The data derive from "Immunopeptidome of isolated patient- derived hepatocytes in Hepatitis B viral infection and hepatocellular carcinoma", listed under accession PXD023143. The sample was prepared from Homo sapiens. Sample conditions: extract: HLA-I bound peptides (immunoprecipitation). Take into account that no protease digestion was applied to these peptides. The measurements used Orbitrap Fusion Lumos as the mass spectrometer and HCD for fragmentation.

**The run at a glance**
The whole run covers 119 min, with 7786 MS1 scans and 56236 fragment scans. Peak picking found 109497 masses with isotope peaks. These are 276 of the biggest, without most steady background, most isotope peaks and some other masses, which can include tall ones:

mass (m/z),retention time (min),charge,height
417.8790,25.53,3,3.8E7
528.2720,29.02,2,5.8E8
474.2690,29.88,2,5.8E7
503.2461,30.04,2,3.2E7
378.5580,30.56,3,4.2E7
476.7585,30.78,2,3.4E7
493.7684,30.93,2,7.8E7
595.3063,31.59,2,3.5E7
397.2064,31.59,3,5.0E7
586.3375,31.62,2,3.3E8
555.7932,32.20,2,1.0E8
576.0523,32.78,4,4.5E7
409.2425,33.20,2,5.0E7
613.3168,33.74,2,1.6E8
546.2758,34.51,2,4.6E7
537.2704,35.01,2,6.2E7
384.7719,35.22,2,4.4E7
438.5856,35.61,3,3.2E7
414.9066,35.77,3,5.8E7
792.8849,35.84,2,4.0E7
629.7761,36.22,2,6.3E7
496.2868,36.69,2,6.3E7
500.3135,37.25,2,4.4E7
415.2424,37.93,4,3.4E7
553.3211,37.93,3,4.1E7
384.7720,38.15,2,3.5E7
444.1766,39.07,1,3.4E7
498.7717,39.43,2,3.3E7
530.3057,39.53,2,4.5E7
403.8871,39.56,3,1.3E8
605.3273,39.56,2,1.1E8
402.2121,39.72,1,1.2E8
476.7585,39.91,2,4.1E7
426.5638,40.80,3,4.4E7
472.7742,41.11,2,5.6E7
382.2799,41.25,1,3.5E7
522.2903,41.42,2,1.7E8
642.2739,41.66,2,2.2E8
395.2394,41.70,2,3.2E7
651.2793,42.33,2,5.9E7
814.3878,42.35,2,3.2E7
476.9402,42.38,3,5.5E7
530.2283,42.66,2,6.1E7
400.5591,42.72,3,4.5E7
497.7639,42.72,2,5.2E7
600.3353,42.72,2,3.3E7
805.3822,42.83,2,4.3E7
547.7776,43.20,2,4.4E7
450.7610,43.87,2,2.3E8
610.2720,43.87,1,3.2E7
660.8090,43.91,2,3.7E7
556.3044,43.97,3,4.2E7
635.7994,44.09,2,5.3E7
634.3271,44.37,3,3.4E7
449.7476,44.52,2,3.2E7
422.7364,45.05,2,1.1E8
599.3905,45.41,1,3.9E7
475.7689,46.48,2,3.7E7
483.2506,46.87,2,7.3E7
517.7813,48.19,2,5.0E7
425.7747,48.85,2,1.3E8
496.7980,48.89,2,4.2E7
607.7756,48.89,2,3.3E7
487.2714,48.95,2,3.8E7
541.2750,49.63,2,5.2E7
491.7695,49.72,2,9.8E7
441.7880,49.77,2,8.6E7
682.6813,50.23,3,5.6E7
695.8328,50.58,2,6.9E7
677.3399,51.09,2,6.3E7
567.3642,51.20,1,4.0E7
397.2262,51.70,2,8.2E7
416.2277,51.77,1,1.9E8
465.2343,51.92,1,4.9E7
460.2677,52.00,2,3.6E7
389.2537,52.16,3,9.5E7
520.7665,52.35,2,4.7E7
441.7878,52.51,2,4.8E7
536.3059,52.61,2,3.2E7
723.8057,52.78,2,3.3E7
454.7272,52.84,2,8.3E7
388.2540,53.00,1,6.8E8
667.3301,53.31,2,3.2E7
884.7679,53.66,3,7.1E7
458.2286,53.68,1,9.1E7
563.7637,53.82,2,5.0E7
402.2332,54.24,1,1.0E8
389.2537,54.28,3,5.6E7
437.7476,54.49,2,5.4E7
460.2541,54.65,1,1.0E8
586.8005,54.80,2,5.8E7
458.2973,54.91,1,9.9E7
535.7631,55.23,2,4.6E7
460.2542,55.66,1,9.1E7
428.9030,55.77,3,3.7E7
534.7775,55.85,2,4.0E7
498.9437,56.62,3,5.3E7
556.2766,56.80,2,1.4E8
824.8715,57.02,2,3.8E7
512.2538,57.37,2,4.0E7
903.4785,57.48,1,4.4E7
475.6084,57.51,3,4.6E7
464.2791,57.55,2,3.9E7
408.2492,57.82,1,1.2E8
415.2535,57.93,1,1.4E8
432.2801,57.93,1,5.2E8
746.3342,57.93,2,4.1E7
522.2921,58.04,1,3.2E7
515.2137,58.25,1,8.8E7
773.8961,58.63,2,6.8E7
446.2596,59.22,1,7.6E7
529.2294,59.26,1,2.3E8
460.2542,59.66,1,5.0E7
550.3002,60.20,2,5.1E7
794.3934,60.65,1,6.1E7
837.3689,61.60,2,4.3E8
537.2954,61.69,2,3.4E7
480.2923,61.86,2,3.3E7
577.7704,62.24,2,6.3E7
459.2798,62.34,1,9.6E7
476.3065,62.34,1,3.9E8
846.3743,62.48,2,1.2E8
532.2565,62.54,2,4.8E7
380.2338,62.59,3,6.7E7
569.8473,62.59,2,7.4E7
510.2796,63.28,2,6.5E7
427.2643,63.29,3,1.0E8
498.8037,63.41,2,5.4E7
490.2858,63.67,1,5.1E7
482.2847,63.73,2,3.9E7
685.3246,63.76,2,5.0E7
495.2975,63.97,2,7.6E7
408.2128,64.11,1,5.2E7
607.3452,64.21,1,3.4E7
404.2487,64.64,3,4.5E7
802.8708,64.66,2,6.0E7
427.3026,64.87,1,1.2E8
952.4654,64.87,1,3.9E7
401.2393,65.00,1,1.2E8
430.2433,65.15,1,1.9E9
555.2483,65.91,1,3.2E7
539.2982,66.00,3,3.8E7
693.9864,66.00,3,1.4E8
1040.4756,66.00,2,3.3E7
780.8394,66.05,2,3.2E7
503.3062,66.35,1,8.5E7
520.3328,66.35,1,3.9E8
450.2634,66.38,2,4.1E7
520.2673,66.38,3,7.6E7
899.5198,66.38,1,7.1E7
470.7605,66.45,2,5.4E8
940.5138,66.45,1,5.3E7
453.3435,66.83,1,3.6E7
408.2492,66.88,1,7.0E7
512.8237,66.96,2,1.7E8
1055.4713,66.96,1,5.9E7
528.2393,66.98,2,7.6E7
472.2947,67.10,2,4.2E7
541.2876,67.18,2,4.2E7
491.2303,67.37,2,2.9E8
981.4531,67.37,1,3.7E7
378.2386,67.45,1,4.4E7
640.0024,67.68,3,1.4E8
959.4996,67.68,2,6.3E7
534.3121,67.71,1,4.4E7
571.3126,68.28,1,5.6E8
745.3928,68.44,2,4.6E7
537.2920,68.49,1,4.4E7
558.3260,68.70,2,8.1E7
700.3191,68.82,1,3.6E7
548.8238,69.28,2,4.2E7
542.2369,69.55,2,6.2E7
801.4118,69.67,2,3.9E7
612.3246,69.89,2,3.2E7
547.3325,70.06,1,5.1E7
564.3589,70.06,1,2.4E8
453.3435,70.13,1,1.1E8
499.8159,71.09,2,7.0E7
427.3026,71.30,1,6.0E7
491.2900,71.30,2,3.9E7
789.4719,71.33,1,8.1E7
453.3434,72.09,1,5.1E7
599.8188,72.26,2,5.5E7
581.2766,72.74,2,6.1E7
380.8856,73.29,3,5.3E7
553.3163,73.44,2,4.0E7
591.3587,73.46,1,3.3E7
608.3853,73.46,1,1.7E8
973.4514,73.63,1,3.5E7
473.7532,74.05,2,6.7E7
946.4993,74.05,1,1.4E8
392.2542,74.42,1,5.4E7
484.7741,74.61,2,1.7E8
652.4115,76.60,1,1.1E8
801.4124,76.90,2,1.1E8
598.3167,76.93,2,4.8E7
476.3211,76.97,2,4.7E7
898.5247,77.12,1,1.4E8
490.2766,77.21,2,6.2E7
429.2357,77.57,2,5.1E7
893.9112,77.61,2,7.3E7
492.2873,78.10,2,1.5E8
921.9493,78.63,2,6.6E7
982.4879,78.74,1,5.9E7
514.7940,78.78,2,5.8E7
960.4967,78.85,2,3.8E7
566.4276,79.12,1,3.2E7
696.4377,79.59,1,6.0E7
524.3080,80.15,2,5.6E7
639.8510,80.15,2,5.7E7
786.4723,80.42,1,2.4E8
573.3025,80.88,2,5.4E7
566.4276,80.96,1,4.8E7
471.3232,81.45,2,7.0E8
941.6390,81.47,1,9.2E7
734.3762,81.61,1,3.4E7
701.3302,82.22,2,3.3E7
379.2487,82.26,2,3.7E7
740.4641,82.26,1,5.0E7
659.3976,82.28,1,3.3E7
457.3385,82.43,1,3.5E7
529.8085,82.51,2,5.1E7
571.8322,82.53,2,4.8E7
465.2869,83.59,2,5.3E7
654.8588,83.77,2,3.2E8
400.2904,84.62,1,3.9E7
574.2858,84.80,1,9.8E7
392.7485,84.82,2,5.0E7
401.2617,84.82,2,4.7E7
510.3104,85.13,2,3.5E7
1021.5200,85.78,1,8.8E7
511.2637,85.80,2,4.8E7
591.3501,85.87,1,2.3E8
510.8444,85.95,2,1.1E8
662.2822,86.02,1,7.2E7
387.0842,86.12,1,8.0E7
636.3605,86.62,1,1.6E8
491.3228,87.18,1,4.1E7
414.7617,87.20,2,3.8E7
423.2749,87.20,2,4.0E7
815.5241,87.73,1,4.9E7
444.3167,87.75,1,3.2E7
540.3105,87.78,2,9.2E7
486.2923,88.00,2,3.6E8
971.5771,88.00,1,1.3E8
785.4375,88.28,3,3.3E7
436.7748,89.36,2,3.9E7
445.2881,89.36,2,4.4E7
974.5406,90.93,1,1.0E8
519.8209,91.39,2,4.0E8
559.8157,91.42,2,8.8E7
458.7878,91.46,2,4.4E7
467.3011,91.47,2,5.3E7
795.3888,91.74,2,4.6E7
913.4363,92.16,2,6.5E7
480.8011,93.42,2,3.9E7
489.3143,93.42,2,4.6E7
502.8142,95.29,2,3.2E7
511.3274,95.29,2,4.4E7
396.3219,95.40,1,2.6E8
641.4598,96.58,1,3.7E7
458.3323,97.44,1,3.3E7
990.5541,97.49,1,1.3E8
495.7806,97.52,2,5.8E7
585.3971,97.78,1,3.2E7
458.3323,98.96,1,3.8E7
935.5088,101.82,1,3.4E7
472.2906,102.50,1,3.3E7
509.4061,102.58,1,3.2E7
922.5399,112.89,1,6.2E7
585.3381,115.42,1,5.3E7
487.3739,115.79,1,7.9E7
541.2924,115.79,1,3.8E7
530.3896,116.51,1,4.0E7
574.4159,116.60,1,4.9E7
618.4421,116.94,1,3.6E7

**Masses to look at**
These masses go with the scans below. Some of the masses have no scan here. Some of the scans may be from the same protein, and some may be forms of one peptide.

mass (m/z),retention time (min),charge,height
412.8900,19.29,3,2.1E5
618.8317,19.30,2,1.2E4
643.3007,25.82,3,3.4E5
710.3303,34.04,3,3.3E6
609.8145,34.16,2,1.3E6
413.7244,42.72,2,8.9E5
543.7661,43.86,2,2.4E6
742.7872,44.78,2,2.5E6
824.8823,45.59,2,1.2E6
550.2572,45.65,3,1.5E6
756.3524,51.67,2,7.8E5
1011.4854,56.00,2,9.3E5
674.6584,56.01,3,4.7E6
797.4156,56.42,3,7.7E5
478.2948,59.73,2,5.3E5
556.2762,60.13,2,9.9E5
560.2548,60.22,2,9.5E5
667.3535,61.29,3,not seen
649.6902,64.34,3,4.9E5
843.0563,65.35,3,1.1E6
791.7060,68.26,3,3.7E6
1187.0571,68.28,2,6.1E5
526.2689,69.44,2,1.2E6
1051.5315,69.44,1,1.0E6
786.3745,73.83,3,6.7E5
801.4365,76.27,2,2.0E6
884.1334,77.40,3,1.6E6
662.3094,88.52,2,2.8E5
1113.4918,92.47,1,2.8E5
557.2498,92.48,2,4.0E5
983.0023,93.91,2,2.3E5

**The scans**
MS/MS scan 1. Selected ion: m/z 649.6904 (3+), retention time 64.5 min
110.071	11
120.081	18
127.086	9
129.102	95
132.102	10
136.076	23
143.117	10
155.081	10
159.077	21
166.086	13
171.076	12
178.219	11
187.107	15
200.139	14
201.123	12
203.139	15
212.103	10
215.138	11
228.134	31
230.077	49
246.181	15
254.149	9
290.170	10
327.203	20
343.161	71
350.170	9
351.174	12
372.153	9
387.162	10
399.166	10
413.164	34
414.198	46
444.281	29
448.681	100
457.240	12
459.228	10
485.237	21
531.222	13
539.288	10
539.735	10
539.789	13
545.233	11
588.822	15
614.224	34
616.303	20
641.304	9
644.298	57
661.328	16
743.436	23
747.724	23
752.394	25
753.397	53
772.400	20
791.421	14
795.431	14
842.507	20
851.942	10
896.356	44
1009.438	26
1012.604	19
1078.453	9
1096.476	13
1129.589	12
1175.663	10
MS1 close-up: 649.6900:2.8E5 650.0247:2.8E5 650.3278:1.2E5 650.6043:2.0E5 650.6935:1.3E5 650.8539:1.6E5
Ion assignments: y2 +KV = 246.181 | y4 +PT = 444.281 | y7 +GLE = 743.436 | y8 +V = 842.507 | y10 +GL = 1012.604 | y11 +Y = 1175.663 | b3 +RDD = 387.162 | b5 +TG = 545.233 | b6 +V = 644.298 | b7 +K = 772.400 | b14++ = 752.394 | b8-H2O++ = 459.228 | a6 = 616.303 | imm(Y) = 136.076
What it could be: {"RDDTGVKYGLVGLEPTKV": "near certain, 99%"}

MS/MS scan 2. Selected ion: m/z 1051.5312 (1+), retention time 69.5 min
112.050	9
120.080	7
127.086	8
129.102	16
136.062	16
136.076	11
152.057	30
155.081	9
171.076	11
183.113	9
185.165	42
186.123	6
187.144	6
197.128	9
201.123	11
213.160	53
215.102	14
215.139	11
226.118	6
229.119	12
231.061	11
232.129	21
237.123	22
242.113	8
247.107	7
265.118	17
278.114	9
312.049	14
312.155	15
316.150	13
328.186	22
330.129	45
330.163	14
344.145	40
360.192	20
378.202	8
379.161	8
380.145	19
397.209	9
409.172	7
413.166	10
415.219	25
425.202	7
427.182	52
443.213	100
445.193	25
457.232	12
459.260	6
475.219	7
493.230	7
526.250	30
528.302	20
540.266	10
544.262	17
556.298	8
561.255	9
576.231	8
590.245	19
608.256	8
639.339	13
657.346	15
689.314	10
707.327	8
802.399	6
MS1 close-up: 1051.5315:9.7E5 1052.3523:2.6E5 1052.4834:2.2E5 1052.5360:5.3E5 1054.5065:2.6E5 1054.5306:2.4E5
Ion assignments: y2 +NV = 232.129 | b2 +IV = 213.160 | b3 +D = 328.186 | b4 +D = 443.213 | b5 +I = 556.298 | b6 +T = 657.346 | y6-NH3 = 707.327 | b4-H2O = 425.202 | b6-H2O = 639.339 | b7-H2O = 802.399 | a2 = 185.165 | a4 = 415.219 | a5 = 528.302 | internal DIT-H2O = 312.155 | internal VDD = 330.129 | internal DIT = 330.163 | internal DDI = 344.145 | internal ITY-H2O = 360.192 | internal ITY = 378.202 | internal TYN = 379.161 | internal DDIT = 445.193 | internal DITY = 493.230 | imm(Y) = 136.076
What it could be: {"IVDDITYNV": "near certain, 99%"}

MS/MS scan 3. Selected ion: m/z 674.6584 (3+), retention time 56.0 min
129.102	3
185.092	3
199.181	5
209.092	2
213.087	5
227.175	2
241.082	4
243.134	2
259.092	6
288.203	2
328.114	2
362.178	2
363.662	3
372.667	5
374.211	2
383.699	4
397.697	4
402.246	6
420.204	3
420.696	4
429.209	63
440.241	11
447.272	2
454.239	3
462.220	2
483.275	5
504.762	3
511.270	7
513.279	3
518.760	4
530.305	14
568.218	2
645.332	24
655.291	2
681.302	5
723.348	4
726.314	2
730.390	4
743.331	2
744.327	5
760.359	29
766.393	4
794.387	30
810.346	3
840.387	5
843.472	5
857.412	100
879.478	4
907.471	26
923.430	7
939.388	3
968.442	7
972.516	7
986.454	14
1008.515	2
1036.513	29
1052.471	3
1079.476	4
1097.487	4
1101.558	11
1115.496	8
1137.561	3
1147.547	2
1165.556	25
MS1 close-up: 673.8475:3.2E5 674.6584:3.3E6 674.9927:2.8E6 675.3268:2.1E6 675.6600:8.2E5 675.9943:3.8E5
Ion assignments: y2 +RI = 288.203 | y3 +N = 402.246 | y4 +Q = 530.305 | y5 +D = 645.332 | y6 +D = 760.359 | y7 +P = 857.412 | y7++ = 429.209 | y8 +E = 986.454 | y9 +E = 1115.496 | b2 +LL = 227.175 | b3 +M[+15.9949] = 374.211 | b4 +H = 511.270 | b6 +PD = 723.348 | b6++ = 362.178 | b7 +A = 794.387 | b7++ = 397.697 | b8 +L = 907.471 | b8++ = 454.239 | b9 +E = 1036.513 | b9++ = 518.760 | b10 +E = 1165.556 | y4-NH3 = 513.279 | y6-NH3 = 743.331 | y7-NH3 = 840.387 | y7-H2O++ = 420.204 | y7-NH3++ = 420.696 | y8-H2O = 968.442 | y9-H2O = 1097.487 | b4-CH4SO = 447.272 | b7-CH4SO = 730.390 | b8-CH4SO = 843.472 | b9-CH4SO = 972.516 | b10-CH4SO = 1101.558 | b10-H2O = 1147.547 | a2 = 199.181 | a4 = 483.275 | a7 = 766.393 | a8 = 879.478 | a9 = 1008.515 | a10 = 1137.561 | internal PD-CO = 185.092 | internal PD = 213.087 | internal EE-H2O = 241.082 | internal LE = 243.134 | internal EE = 259.092 | internal PDD = 328.114 | internal PDALEE = 655.291 | internal PDDQNR = 726.314
What it could be: {"LLM[+15.9949]HPDALEEPDDQNRI": "near certain, 99%"}

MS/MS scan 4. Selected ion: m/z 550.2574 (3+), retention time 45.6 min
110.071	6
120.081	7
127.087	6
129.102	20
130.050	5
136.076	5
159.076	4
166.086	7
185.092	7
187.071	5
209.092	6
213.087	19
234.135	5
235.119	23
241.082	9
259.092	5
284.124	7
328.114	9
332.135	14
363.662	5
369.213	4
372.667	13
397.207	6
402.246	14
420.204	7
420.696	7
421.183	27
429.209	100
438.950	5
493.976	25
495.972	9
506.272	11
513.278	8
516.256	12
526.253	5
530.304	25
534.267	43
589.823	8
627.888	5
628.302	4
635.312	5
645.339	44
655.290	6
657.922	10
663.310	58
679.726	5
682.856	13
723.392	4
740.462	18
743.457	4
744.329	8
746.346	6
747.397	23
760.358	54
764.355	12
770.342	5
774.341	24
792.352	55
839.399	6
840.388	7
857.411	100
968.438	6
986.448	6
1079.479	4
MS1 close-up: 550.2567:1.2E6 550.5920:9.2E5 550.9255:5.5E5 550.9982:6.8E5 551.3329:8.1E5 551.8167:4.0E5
Relative to scan 3, this peptide measures about 373.20 Da lighter. Shared peaks include scan 3's y3, y4, y6, y7, y7++ and y8. Shifted by that mass: scan 3's b7 to 421.183 (b4 here), b8 to 534.267 (b5 here), b9 to 663.310 (b6 here), b10 to 792.352 (b7 here).
Ion assignments: y3 +NRI = 402.246 | y4 +Q = 530.304 | y6 +DD = 760.358 | y7 +P = 857.411 | y7++ = 429.209 | y8 +E = 986.448 | b2 +HP = 235.119 | b4 +DA = 421.183 | b5 +L = 534.267 | b6 +E = 663.310 | b7 +E = 792.352 | y4-NH3 = 513.278 | y5-NH3 = 628.302 | y7-H2O = 839.399 | y7-NH3 = 840.388 | y7-H2O++ = 420.204 | y7-NH3++ = 420.696 | y8-H2O = 968.438 | b3-H2O = 332.135 | b5-H2O = 516.256 | b7-H2O = 774.341 | a5 = 506.272 | a6 = 635.312 | a7 = 764.355 | internal DA-CO = 159.076 | internal PD-CO = 185.092 | internal DA = 187.071 | internal PD = 213.087 | internal EE-H2O = 241.082 | internal EE = 259.092 | internal PDA = 284.124 | internal PDD = 328.114 | internal PDAL = 397.207 | internal PDALE = 526.253 | internal PDALEE = 655.290 | imm(H) = 110.071
What it could be: {"HPDALEEPDDQNRI": "near certain, 99%"}

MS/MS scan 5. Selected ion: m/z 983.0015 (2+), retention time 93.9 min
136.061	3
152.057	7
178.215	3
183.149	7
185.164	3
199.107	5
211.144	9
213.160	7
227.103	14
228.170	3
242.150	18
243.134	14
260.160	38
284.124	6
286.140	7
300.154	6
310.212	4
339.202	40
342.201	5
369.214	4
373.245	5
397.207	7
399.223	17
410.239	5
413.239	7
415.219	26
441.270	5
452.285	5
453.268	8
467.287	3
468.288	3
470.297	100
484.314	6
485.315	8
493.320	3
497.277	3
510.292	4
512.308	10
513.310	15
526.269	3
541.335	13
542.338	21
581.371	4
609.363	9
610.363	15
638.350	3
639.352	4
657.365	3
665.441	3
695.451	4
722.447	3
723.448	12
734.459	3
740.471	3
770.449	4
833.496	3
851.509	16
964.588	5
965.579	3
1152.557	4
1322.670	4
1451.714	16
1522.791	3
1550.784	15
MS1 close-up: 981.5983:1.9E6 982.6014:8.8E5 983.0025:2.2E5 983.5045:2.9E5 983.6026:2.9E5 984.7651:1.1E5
Ion assignments: y4 = 415.219 | b10 = 1152.557 | b12 +GL = 1322.670 | b13 +E = 1451.714 | b14 +V = 1550.784 | y3-H2O = 300.154 | y4-H2O = 397.207 | a14 = 1522.791
What it could be: {"LWDGELLTHSGLEVPEGL": "toss-up, 60%"}

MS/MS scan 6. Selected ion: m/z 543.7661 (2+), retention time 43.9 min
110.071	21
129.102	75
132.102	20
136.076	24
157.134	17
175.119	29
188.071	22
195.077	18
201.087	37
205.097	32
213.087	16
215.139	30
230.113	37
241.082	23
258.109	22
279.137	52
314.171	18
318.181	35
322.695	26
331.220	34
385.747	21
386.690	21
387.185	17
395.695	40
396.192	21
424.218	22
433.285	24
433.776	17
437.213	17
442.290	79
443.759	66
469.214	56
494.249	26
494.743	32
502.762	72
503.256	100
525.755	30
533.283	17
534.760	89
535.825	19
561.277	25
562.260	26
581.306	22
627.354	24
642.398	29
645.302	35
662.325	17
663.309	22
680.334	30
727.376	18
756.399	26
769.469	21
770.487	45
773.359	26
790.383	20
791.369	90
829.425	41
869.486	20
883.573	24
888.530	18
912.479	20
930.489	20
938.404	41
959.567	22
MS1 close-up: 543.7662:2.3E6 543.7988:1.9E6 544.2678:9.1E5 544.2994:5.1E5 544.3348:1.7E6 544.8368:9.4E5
Ion assignments: y1 +L = 132.102 | y2 +M[+15.9949] = 279.137 | y5 +HTQ = 645.302 | y7 +AL = 829.425 | b2 +QE = 258.109 | b6 = 680.334 | y2-CH4SO = 215.139 | y5-CH4SO = 581.306 | b2-NH3 = 241.082 | b4-H2O = 424.218 | b5-H2O = 561.277 | b5-NH3 = 562.260 | b6-H2O = 662.325 | b6-NH3 = 663.309 | b7-H2O = 790.383 | b7-NH3 = 791.369 | b7-H2O++ = 395.695 | b7-NH3++ = 396.192 | b8-NH3 = 938.404 | b8-H2O++ = 469.214 | a2 = 230.113 | precursor-H2O++ = 534.760 | internal EAL = 314.171 | imm(H) = 110.071
What it could be: {"QEALHTQM[+15.9949]L": "near certain, 99%"}
Another precursor seems to contribute: KAKTNVKLW/2 at m/z 544.34, with y1 = 205.097 | y2 = 318.181 | b6 = 642.398 | b7 = 770.487 | b8 = 883.573 | y7 = 888.530 | y8 = 959.567

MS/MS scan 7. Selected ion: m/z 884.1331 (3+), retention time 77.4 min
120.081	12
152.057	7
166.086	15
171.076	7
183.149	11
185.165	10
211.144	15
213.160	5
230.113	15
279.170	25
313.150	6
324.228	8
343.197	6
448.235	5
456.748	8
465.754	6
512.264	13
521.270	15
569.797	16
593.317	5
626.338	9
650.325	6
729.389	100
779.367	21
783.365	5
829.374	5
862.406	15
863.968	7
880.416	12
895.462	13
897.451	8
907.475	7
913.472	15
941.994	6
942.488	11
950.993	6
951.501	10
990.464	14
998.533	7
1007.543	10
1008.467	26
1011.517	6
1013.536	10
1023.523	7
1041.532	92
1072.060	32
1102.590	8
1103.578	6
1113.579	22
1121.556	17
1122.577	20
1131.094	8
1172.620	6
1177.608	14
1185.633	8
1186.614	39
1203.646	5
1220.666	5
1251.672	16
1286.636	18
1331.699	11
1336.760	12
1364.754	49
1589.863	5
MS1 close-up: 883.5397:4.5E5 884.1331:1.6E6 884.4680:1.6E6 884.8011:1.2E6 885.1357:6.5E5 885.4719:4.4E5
Ion assignments: y1 +F = 166.086 | y2 +L = 279.170 | y11 = 1286.636 | b2 +VL = 213.160 | b7 = 729.389 | b9 +PS = 913.472 | b10 +Q = 1041.532 | b10++ = 521.270 | b11++ +P = 569.797 | b12 +L = 1251.672 | b12++ = 626.338 | b13 +L = 1364.754 | b15 +PQ = 1589.863 | b16++ +H = 863.968 | b17++ +S = 907.475 | b18++ +S = 950.993 | b19++ +L = 1007.543 | b20++ +E = 1072.060 | b21++ +T = 1122.577 | b22++ +Q = 1186.614 | b9-H2O = 895.462 | b9-H2O++ = 448.235 | b10-H2O = 1023.523 | b10-H2O++ = 512.264 | b11-NH3 = 1121.556 | b18-H2O++ = 941.994 | b18-NH3++ = 942.488 | b19-H2O++ = 998.533 | b21-H2O++ = 1113.579 | b22-H2O++ = 1177.608 | a2 = 185.165 | a10 = 1013.536 | a13 = 1336.760 | internal PL-CO = 183.149 | internal PL = 211.144 | internal TQ = 230.113 | internal PSQ = 313.150 | internal PLL = 324.228 | internal TQL = 343.197 | internal PQHSSL = 650.325 | imm(F) = 120.081 | b18++ M+1 = 951.501
What it could be: {"VLTRSGDPSQPLLPQHSSLETQLF": "near certain, 99%"}

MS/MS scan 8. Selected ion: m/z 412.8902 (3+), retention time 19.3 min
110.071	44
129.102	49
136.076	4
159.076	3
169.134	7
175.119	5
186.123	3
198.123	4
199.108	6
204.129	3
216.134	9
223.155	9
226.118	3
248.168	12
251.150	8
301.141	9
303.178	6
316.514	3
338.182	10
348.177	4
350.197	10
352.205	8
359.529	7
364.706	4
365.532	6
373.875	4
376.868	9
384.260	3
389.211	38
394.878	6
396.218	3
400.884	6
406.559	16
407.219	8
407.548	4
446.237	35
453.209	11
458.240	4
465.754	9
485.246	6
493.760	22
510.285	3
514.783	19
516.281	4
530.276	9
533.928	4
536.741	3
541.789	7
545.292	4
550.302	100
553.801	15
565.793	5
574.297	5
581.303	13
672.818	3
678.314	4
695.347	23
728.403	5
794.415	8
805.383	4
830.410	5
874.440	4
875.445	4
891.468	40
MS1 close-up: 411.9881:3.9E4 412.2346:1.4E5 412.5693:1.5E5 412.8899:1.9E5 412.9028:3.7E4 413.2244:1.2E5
Ion assignments: y4 = 446.237 | y5 +Q = 574.297 | y7 +QQ = 830.410 | y8++ +R = 493.760 | y9++ +L = 550.302 | b2 +HL = 251.150 | b3++ +R = 204.129 | b6++ +QQQ = 396.218 | y8-NH3++ = 485.246 | y9-NH3++ = 541.789 | b7-NH3++ = 465.754 | b8-NH3++ = 530.276 | b9-NH3++ = 565.793 | a2 = 223.155 | precursor-NH3+++ = 407.219 | imm(H) = 110.071
What it could be: {"HLRQQQREAA": "near certain, 99%"}
Another precursor seems to contribute: KSKPVNKDRY/3 at m/z 412.23, with b2 = 216.134 | y2 = 338.182 | y3 = 453.209 | y4 = 581.303 | y5 = 695.347 | y6 = 794.415 | y7 = 891.468

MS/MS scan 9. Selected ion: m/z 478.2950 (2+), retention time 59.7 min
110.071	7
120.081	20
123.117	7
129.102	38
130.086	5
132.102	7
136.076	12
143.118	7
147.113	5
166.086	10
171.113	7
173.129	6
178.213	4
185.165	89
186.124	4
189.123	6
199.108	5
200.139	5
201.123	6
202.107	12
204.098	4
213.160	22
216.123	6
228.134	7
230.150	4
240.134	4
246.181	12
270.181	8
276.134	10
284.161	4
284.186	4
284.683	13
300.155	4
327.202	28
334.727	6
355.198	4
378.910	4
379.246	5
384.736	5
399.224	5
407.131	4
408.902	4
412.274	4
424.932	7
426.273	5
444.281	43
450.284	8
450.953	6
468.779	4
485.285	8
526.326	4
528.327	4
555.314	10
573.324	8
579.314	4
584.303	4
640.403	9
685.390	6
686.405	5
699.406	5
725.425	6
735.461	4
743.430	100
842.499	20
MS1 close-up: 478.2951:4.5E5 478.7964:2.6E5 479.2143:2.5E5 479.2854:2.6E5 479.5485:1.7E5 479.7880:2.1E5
Relative to scan 1, the neutral mass is about 991.47 Da lighter. The peaks in common include that scan's y2, y4, y7 and y8.
Ion assignments: y2 +KV = 246.181 | y4 +PT = 444.281 | y5 +E = 573.324 | y6 +L = 686.405 | y7 +G = 743.430 | y8 +V = 842.499 | b2 +LV = 213.160 | b3 +G = 270.181 | y4-H2O = 426.273 | y5-H2O = 555.314 | y7-H2O = 725.425 | a2 = 185.165 | internal GL-CO = 143.118 | internal GL = 171.113 | internal PT = 199.108 | internal TK = 230.150 | internal GLE = 300.155 | internal PTK = 327.202 | internal VGLE = 399.224
What it could be: {"LVGLEPTKV": "near certain, 99%"}

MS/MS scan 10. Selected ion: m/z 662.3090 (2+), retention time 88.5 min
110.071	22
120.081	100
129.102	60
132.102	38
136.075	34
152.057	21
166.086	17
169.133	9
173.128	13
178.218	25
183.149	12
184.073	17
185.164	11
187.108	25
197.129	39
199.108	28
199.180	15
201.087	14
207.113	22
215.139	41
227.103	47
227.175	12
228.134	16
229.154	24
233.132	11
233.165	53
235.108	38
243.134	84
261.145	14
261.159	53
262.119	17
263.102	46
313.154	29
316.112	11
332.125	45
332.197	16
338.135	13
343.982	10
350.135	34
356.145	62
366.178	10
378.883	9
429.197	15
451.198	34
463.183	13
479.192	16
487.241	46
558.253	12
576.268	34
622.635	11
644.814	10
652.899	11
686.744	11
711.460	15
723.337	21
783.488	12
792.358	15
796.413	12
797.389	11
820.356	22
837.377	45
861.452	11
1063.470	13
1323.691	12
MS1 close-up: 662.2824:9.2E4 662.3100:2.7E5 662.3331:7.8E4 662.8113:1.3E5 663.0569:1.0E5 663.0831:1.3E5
Ion assignments: y1 +I = 132.102 | y2 +E = 261.145 | y4 +PE = 487.241 | b2 +FL = 261.159 | b3 +A = 332.197 | b5 +ED = 576.268 | b6 +F = 723.337 | b7 +N = 837.377 | b9 +PE = 1063.470 | y2-H2O = 243.134 | b5-H2O = 558.253 | b7-NH3 = 820.356 | a2 = 233.165 | internal AED = 316.112 | internal PEE-H2O = 338.135 | internal PEE = 356.145 | internal LAED = 429.197 | internal AEDF = 463.183 | imm(F) = 120.081
What it could be: {"FLAEDFNPEEI": "near certain, 99%"}

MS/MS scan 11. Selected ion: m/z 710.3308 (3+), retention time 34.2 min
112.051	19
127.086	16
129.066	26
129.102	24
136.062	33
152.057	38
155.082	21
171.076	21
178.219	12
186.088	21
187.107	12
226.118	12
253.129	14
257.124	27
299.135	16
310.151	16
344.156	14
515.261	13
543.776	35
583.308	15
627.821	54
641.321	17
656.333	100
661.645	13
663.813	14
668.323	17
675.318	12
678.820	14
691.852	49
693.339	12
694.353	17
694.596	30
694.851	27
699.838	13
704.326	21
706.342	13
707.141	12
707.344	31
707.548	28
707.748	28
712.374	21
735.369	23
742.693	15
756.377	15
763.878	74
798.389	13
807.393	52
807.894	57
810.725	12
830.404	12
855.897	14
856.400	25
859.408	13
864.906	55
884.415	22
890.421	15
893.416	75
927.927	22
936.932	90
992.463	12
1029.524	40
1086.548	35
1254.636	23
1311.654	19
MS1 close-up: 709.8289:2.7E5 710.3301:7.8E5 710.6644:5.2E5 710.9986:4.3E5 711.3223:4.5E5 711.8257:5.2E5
Ion assignments: no ion series assigned
What it could be: unassigned

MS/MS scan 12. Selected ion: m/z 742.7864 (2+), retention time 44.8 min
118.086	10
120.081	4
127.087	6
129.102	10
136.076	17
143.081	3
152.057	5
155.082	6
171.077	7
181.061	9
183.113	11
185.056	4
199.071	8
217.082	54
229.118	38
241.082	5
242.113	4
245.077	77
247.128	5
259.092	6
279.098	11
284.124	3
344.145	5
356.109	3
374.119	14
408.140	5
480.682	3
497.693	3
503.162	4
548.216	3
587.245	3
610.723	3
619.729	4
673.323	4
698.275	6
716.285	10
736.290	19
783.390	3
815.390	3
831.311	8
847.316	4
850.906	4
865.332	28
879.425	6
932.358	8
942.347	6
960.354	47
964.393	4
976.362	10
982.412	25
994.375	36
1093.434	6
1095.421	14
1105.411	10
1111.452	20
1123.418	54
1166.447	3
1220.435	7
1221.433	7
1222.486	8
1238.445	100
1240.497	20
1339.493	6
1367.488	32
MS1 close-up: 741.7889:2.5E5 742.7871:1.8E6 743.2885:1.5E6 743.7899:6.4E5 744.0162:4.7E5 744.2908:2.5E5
Ion assignments: y1 +V = 118.086 | y2 +E = 247.128 | y8 = 982.412 | y9 +E = 1111.452 | y10 +E = 1240.497 | b2 +DE = 245.077 | b3 +E = 374.119 | b4 +E = 503.162 | b6 +GR = 716.285 | b7 +D = 831.311 | b8 +E = 960.354 | b8++ = 480.682 | b9 +Y = 1123.418 | b10 +D = 1238.445 | b10++ = 619.729 | b11 +E = 1367.488 | y2-H2O = 229.118 | y3-H2O = 344.145 | y8-H2O = 964.393 | y9-H2O = 1093.434 | y10-H2O = 1222.486 | b3-H2O = 356.109 | b6-H2O = 698.275 | b8-H2O = 942.347 | b9-H2O = 1105.411 | b10-H2O = 1220.435 | b10-H2O++ = 610.723 | a2 = 217.082 | a8 = 932.358 | a9 = 1095.421 | a11 = 1339.493 | internal EE-H2O = 241.082 | internal EE = 259.092 | internal YD = 279.098 | internal DEY = 408.140 | imm(Y) = 136.076 | b10-H2O M+1 = 1221.433
What it could be: {"DEEEGRDEYDEV": "near certain, 99%"}

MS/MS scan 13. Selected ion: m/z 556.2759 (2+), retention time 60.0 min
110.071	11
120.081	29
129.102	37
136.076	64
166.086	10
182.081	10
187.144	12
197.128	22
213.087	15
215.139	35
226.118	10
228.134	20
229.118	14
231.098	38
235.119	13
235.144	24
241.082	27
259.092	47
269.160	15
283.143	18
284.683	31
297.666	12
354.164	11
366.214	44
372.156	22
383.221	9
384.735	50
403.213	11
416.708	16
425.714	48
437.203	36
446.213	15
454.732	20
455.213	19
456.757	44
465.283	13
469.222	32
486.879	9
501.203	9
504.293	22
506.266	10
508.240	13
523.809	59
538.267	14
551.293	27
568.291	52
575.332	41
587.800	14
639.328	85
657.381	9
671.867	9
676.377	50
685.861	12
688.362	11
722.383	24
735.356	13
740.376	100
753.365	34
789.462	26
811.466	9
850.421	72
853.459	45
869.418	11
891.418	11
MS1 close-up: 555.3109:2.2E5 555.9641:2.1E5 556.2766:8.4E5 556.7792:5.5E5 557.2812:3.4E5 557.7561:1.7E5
Ion assignments: y1 +F = 166.086 | y3 +M[+15.9949]R = 469.222 | y4 +V = 568.291 | y5 +A = 639.328 | y6 +T = 740.376 | y7 +L = 853.459 | b2 +EE = 259.092 | y4-CH4SO = 504.293 | y5-CH4SO = 575.332 | y6-CH4SO = 676.377 | y7-CH4SO = 789.462 | b2-H2O = 241.082 | b3-H2O = 354.164 | b4-H2O = 455.213 | a2 = 231.098 | internal VM[+15.9949]R = 403.213 | imm(F) = 120.081
What it could be: {"EELTAVM[+15.9949]RF": "near certain, 99%"}

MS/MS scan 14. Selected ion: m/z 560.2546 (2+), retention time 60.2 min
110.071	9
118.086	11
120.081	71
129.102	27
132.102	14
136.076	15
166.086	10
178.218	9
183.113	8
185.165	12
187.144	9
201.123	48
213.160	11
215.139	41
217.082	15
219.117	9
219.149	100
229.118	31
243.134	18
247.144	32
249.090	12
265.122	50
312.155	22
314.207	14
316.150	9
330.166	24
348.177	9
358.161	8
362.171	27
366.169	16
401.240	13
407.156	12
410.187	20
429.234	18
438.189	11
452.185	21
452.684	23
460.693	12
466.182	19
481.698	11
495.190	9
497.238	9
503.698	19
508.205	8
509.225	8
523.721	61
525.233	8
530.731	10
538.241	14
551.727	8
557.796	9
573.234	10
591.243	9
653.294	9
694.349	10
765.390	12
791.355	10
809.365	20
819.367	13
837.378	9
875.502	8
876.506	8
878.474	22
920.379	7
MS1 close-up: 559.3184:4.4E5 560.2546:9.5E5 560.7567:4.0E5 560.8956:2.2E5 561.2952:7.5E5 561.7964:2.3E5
Ion assignments: y1 +V = 118.086 | y2 +M[+15.9949] = 265.122 | y3 +T = 366.169 | b2 +FV = 247.144 | b3 +D = 362.171 | b4 +Y = 525.233 | b5 +Q = 653.294 | y2-CH4SO = 201.123 | y7-CH4SO = 809.365 | b7-H2O = 837.378 | a2 = 219.149 | a4 = 497.238 | internal DYQ = 407.156 | internal DYQT = 508.205 | imm(F) = 120.081 | imm(Y) = 136.076
What it could be: {"FVDYQTTM[+15.9949]V": "near certain, 99%"}

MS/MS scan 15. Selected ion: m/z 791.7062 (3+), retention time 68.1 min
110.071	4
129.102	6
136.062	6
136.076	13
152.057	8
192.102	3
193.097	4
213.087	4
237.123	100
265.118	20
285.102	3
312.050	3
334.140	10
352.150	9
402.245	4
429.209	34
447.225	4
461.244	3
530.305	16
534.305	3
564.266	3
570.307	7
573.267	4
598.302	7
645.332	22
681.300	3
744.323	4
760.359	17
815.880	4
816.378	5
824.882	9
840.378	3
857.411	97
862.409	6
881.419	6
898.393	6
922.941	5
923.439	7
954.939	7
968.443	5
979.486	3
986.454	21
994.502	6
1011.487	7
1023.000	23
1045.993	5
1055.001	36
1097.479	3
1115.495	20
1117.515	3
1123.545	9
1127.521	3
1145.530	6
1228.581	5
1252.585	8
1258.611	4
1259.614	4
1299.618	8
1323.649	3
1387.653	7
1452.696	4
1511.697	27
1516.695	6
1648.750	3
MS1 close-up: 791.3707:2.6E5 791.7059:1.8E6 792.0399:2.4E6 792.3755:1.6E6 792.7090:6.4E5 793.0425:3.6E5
Against scan 3, this peptide measures about 351.14 Da heavier. Recurring here: scan 3's y3, y4, y5, y6, y7, y7++, y8 and y9. Moved by the same mass, divided by the ion's charge: that scan's b4 to 862.409 (b7 here), b7 to 1145.530 (b10 here), b7++ to 573.267 (b10++ here), b8 to 1258.611 (b11 here), b9 to 1387.653 (b12 here).
Ion assignments: y3 +NRI = 402.245 | y4 +Q = 530.305 | y5 +D = 645.332 | y6 +D = 760.359 | y7 +P = 857.411 | y7++ = 429.209 | y8 +E = 986.454 | y9 +E = 1115.495 | y10 +L = 1228.581 | y11 +A = 1299.618 | y13 +PD = 1511.697 | y14 +H = 1648.750 | y14++ = 824.882 | y15++ +M[+15.9949] = 898.393 | y16++ +L = 954.939 | y17++ +L = 1011.487 | y18++ +S = 1055.001 | b2 +TY = 265.118 | b3 +S = 352.150 | b7 = 862.409 | b10 +PDA = 1145.530 | b10++ = 573.267 | b11 +L = 1258.611 | b12 +E = 1387.653 | b13 +E = 1516.695 | y7-NH3 = 840.378 | y8-H2O = 968.443 | y9-H2O = 1097.479 | y14-H2O++ = 815.880 | y16-CH4SO++ = 922.941 | y17-CH4SO++ = 979.486 | y18-CH4SO++ = 1023.000 | y18-H2O++ = 1045.993 | b3-H2O = 334.140 | b4-H2O = 447.225 | b10-H2O = 1127.521 | b10-H2O++ = 564.266 | b13-CH4SO = 1452.696 | a2 = 237.123 | internal PD = 213.087 | internal M[+15.9949]H = 285.102 | internal SLLM[+15.9949] = 461.244 | imm(H) = 110.071 | imm(Y) = 136.076 | y14-H2O++ M+1 = 816.378 | y16-CH4SO++ M+1 = 923.439 | b11 M+1 = 1259.614
What it could be: {"TYSLLM[+15.9949]HPDALEEPDDQNRI": "near certain, 99%"}

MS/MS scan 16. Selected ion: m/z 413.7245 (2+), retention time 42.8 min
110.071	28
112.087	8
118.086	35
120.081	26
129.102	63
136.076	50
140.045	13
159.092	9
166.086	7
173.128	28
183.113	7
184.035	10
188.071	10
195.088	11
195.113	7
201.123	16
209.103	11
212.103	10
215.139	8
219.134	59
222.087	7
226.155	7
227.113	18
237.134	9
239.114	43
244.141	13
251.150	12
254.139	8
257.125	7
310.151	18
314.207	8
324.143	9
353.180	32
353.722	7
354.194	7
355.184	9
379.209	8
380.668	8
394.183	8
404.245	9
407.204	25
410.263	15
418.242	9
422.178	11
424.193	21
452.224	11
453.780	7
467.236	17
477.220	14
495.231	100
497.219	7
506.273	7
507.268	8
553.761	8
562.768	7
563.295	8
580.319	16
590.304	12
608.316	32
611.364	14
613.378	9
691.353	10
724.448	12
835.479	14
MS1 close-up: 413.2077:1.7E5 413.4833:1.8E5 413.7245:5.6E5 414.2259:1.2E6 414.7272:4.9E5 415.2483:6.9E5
Ion assignments: y1 +V = 118.086 | y2 +T = 219.134 | b2 +TH = 239.114 | b3 +A = 310.151 | b4 +N = 424.193 | b5 +A = 495.231 | b6 +L = 608.316 | b7++ +T = 355.184 | y2-H2O = 201.123 | y3-H2O = 314.207 | y7-H2O++ = 354.194 | b5-H2O = 477.220 | b6-H2O = 590.304 | b7-H2O = 691.353 | a5 = 467.236 | a6 = 580.319 | internal ANA = 257.125 | internal HANA = 394.183 | imm(H) = 110.071
What it could be: {"THANALTV": "very likely, 95%"}

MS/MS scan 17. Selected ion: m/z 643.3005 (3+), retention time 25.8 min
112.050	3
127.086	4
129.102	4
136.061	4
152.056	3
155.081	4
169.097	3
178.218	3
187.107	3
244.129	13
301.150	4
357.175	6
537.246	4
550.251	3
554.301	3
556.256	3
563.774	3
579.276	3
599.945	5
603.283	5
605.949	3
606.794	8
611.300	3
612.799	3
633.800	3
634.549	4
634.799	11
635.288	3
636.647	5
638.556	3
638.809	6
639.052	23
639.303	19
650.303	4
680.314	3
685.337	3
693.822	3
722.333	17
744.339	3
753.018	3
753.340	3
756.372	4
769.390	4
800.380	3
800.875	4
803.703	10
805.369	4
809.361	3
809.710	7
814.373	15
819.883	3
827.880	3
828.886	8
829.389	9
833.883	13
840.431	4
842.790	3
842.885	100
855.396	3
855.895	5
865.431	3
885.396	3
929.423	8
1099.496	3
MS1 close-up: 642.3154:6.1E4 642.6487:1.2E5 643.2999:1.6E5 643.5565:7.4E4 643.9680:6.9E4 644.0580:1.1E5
Ion assignments: no ion series assigned
What it could be: unassigned

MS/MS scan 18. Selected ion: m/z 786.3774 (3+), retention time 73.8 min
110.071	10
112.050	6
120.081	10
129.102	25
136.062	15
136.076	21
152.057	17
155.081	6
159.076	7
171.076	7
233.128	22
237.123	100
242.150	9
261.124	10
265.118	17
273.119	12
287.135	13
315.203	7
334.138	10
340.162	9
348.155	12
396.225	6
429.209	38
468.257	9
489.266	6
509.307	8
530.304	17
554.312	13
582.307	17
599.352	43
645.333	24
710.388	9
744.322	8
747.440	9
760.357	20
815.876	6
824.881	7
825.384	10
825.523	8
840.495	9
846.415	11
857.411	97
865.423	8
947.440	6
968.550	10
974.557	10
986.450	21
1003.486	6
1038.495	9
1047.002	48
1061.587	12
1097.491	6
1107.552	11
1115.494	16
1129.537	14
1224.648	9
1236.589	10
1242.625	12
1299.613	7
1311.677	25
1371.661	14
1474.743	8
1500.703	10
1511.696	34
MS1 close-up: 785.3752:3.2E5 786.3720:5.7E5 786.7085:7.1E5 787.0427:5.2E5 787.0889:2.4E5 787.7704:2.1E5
Compared with scan 15, the neutral mass is about 15.99 Da lighter. Shared peaks include that scan's y6, y7, y7++, y8, y9, y11, y13 and y14++. Moved by the same mass: scan 15's b7 to 846.415, b10 to 1129.537, b11 to 1242.625, b12 to 1371.661, b13 to 1500.703.
Ion assignments: y4 = 530.304 | y5 +D = 645.333 | y6 +D = 760.357 | y7 +P = 857.411 | y7++ = 429.209 | y8 +E = 986.450 | y9 +E = 1115.494 | y11 +AL = 1299.613 | y13 +PD = 1511.696 | y14++ +H = 824.881 | y17++ +LLM = 1003.486 | y18++ +S = 1047.002 | b2 +TY = 265.118 | b7 = 846.415 | b10 +PDA = 1129.537 | b11 +L = 1242.625 | b12 +E = 1371.661 | b13 +E = 1500.703 | y9-H2O = 1097.491 | y14-H2O++ = 815.876 | y18-NH3++ = 1038.495 | b3-H2O = 334.138 | a2 = 237.123 | imm(H) = 110.071 | imm(Y) = 136.076 | y14++ M+1 = 825.384
What it could be: {"TYSLLMHPDALEEPDDQNRI": "near certain, 99%"}

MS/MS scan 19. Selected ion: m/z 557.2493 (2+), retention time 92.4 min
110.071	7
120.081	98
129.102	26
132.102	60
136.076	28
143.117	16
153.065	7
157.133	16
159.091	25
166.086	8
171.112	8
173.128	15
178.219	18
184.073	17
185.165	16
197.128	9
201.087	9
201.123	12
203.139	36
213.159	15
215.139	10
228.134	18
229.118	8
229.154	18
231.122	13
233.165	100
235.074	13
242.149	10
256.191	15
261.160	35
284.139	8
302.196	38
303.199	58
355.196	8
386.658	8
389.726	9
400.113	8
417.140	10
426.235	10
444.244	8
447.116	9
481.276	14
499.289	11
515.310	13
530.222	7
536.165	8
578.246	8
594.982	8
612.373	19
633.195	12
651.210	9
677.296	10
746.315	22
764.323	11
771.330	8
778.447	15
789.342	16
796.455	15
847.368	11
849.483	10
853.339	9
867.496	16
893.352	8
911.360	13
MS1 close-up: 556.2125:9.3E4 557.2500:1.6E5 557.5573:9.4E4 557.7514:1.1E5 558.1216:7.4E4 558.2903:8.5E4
Ion assignments: y1 +L = 132.102 | y2 +A = 203.139 | y7 = 853.339 | b2 +FL = 261.160 | b5 +WDD = 677.296 | b6 +S = 764.323 | b7 +M[+15.9949] = 911.360 | y7-CH4SO = 789.342 | b6-H2O = 746.315 | b7-CH4SO = 847.368 | b7-H2O = 893.352 | a2 = 233.165 | internal WDD = 417.140 | internal LWDD = 530.222 | imm(F) = 120.081 | imm(W) = 159.091
What it could be: {"FLWDDSM[+15.9949]AL": "near certain, 99%"}

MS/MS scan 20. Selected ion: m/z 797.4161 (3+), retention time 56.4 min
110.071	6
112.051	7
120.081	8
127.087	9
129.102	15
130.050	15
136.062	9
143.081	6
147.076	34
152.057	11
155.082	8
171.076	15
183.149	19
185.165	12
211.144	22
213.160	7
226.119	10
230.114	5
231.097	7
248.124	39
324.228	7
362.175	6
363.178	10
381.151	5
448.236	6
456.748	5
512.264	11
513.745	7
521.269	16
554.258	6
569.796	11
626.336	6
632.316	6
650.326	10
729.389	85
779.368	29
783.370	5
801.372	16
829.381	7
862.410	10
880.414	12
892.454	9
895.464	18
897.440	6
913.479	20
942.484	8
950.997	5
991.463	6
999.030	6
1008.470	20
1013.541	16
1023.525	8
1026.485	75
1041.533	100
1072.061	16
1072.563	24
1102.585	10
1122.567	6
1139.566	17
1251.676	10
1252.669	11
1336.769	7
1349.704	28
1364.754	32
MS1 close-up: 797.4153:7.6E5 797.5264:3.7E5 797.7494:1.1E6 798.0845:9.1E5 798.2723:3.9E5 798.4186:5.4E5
Compared with scan 7, this peptide measures about 260.15 Da lighter. The peaks in common include that scan's b10, b10++, b11++, b12, b12++, b13, b18++ and b20++. Moved by the same mass: that scan's y11 to 1026.485 (y9 here).
Ion assignments: y1 +Q = 147.076 | y2 +T = 248.124 | y7 = 801.372 | y9 +PQ = 1026.485 | y9++ = 513.745 | y10 +L = 1139.566 | y12 +PL = 1349.704 | b2 +VL = 213.160 | b7 = 729.389 | b9 +PS = 913.479 | b10 +Q = 1041.533 | b10++ = 521.269 | b11++ +P = 569.796 | b12 +L = 1251.676 | b12++ = 626.336 | b13 +L = 1364.754 | b18++ = 950.997 | b20++ +LE = 1072.061 | y1-NH3 = 130.050 | y2-H2O = 230.114 | y2-NH3 = 231.097 | y7-H2O = 783.370 | y9-H2O = 1008.470 | b9-H2O = 895.464 | b9-H2O++ = 448.236 | b10-H2O = 1023.525 | b10-H2O++ = 512.264 | b18-NH3++ = 942.484 | b19-NH3++ = 999.030 | a2 = 185.165 | a10 = 1013.541 | internal PL-CO = 183.149 | internal PL = 211.144 | internal QP = 226.119 | internal PLL = 324.228 | internal PQH = 363.178 | internal PQHSSL = 650.326 | imm(H) = 110.071 | b20++ M+1 = 1072.563 | b12 M+1 = 1252.669
What it could be: {"VLTRSGDPSQPLLPQHSSLETQ": "near certain, 99%"}

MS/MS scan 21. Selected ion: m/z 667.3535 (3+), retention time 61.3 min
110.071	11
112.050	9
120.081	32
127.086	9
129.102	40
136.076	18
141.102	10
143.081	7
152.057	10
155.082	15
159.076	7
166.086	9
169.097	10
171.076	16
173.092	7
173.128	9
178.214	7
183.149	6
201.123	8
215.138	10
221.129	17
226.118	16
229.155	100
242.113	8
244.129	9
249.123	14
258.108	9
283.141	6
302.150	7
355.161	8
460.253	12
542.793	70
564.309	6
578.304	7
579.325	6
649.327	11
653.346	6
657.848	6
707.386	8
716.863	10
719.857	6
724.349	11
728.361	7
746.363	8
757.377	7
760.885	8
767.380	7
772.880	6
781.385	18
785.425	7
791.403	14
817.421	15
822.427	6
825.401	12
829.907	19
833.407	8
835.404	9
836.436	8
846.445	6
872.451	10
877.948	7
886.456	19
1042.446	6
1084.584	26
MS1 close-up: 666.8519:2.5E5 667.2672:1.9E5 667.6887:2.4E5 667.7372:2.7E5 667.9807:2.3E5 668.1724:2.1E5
Ion assignments: y2 +PI = 229.155 | b2 +SL = 201.123 | b5 +QHL = 579.325 | b6 +Q = 707.386 | b12++ = 716.863 | b13++ +E = 781.385 | b14++ +P = 829.907 | b15++ +I = 886.456 | a2 = 173.128 | internal PEQ = 355.161 | imm(H) = 110.071
What it could be: {"SLQHLQEKNPEQEPIPI": "near certain, 99%"}

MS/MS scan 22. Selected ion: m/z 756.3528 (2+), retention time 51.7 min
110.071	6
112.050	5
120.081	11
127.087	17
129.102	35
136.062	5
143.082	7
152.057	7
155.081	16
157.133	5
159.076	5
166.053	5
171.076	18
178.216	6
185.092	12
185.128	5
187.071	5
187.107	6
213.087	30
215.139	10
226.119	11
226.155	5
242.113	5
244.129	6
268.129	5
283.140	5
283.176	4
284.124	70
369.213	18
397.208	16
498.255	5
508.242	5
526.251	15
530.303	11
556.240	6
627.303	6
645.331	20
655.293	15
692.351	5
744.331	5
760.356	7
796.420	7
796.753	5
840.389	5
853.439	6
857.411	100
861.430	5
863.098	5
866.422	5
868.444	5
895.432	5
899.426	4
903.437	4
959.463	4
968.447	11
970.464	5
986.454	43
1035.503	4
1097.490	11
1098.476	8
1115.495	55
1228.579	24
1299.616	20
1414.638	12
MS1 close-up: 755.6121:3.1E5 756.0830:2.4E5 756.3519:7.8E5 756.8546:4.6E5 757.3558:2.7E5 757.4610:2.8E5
Relative to scan 4, the neutral mass is about 137.06 Da lighter. Shared peaks include scan 4's y4, y6, y7 and y8. Shifted by that mass: that scan's b4 to 284.124 (b3 here), b5 to 397.208 (b4 here), b6 to 526.251 (b5 here), b7 to 655.293 (b6 here).
Ion assignments: y4 = 530.303 | y5 +D = 645.331 | y6 +D = 760.356 | y7 +P = 857.411 | y8 +E = 986.454 | y9 +E = 1115.495 | y10 +L = 1228.579 | y11 +A = 1299.616 | y12 +D = 1414.638 | b2 +PD = 213.087 | b3 +A = 284.124 | b4 +L = 397.208 | b5 +E = 526.251 | b6 +E = 655.293 | y7-NH3 = 840.389 | y8-H2O = 968.447 | y9-H2O = 1097.490 | y9-NH3 = 1098.476 | b5-H2O = 508.242 | a2 = 185.092 | a4 = 369.213 | a5 = 498.255 | internal AL-CO = 157.133 | internal DA-CO = 159.076 | internal AL = 185.128 | internal DA = 187.071
What it could be: {"PDALEEPDDQNRI": "near certain, 99%"}

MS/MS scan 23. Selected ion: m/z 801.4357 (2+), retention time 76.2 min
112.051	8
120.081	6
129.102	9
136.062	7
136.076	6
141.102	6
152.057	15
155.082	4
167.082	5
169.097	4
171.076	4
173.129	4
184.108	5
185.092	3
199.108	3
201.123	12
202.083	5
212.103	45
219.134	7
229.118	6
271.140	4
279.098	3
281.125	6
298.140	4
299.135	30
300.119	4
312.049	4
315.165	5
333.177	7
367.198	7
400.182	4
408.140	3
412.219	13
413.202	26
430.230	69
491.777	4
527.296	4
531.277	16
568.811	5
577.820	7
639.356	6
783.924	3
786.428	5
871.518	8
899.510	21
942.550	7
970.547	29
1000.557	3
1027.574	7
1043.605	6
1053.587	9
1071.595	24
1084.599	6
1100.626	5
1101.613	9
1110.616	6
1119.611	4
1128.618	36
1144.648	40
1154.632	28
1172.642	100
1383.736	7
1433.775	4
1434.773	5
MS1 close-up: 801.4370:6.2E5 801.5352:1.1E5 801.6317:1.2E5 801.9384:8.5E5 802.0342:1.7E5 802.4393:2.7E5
Ion assignments: y2 +SL = 219.134 | y3 +N = 333.177 | y4 +P = 430.230 | y5 +T = 531.277 | y10 = 1119.611 | y13 +SNL = 1433.775 | b2 +AP = 169.097 | b6 = 639.356 | b7 +F = 786.428 | b8 +L = 899.510 | b9 +A = 970.547 | b10 +T = 1071.595 | b11 +T = 1172.642 | b13 +PN = 1383.736 | y2-H2O = 201.123 | y3-H2O = 315.165 | y4-H2O = 412.219 | y4-NH3 = 413.202 | y10-H2O = 1101.613 | b10-H2O = 1053.587 | b10-H2O++ = 527.296 | b11-H2O = 1154.632 | b11-H2O++ = 577.820 | a2 = 141.102 | a8 = 871.518 | a9 = 942.550 | a10 = 1043.605 | a11 = 1144.648 | internal PS-H2O = 167.082 | internal PN-CO = 184.108 | internal PS = 185.092 | internal TP = 199.108 | internal SN = 202.083 | internal PN = 212.103 | internal PSN-H2O = 281.125 | internal PSN = 299.135 | internal TPNS = 400.182 | imm(F) = 120.081 | y13 M+1 = 1434.773
What it could be: {"APSNLRFLATTPNSL": "near certain, 99%"}

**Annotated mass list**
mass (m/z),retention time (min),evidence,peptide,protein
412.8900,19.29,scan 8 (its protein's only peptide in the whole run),HLRQQQREAA,MLYCD (rests on one peptide)
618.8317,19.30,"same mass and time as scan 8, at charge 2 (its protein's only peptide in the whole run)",HLRQQQREAA,MLYCD (rests on one peptide)
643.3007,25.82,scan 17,unlabelled,-
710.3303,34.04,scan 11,unlabelled,-
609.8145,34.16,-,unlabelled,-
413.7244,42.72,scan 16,THANALTV,SLC4A1 (or a close relative)
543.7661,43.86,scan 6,QEALHTQM[+15.9949]L,TLN1
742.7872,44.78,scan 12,DEEEGRDEYDEV,SLC4A1
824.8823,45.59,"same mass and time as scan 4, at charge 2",HPDALEEPDDQNRI,FCGR2B
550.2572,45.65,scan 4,HPDALEEPDDQNRI,FCGR2B
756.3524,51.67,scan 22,PDALEEPDDQNRI,FCGR2B
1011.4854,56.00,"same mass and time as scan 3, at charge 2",LLM[+15.9949]HPDALEEPDDQNRI,FCGR2B
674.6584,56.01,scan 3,LLM[+15.9949]HPDALEEPDDQNRI,FCGR2B
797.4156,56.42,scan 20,VLTRSGDPSQPLLPQHSSLETQ,SLC4A1
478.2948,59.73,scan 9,LVGLEPTKV,SPRYD4
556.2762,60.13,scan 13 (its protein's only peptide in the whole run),EELTAVM[+15.9949]RF,AOC3 (or a close relative) (rests on one peptide)
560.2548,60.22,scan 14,FVDYQTTM[+15.9949]V,TLN1
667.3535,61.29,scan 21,SLQHLQEKNPEQEPIPI,ARHGAP1
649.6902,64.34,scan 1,RDDTGVKYGLVGLEPTKV,SPRYD4
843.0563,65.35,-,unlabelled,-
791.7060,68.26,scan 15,TYSLLM[+15.9949]HPDALEEPDDQNRI,FCGR2B
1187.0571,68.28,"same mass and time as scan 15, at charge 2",TYSLLM[+15.9949]HPDALEEPDDQNRI,FCGR2B
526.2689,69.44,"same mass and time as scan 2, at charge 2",IVDDITYNV,FN1
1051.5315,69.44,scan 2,IVDDITYNV,FN1
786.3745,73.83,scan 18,TYSLLMHPDALEEPDDQNRI,FCGR2B
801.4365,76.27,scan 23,APSNLRFLATTPNSL,FN1
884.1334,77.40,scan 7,VLTRSGDPSQPLLPQHSSLETQLF,SLC4A1
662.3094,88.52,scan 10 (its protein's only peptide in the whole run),FLAEDFNPEEI,RABL3 (rests on one peptide)
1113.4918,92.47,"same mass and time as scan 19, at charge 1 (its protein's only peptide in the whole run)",FLWDDSM[+15.9949]AL,EML2 (rests on one peptide)
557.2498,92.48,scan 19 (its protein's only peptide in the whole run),FLWDDSM[+15.9949]AL,EML2 (rests on one peptide)
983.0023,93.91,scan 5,LWDGELLTHSGLEVPEGL (uncertain),"SPRYD4, if the peptide is right"

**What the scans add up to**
- Scans 1 and 9: 2 peptides of SPRY domain-containing protein 4 (SPRYD4, Q8WW59). These scans cover residues 47-64 of its 207 residues. Scan 5 may belong here too.
- Scans 2 and 23: 2 peptides of Fibronectin (FN1, P02751). These scans cover residues 519-527 and 1996-2010 of its 2477 residues.
- Scans 3, 4, 15, 18 and 22: 4 peptides of Low affinity immunoglobulin gamma Fc region receptor II-b (FCGR2B, P31994). These scans cover residues 291-310 of its 310 residues.
- Scans 6 and 14: 2 peptides of Talin-1 (TLN1, Q9Y490). These scans cover residues 1695-1703 and 1850-1858 of its 2541 residues.
- Scans 7, 12, 16 and 20: 4 peptides of Band 3 anion transport protein (SLC4A1, P02730). These scans cover residues 177-200, 733-740 and 896-907 of its 911 residues. 1 of the peptides could also come from a close relative.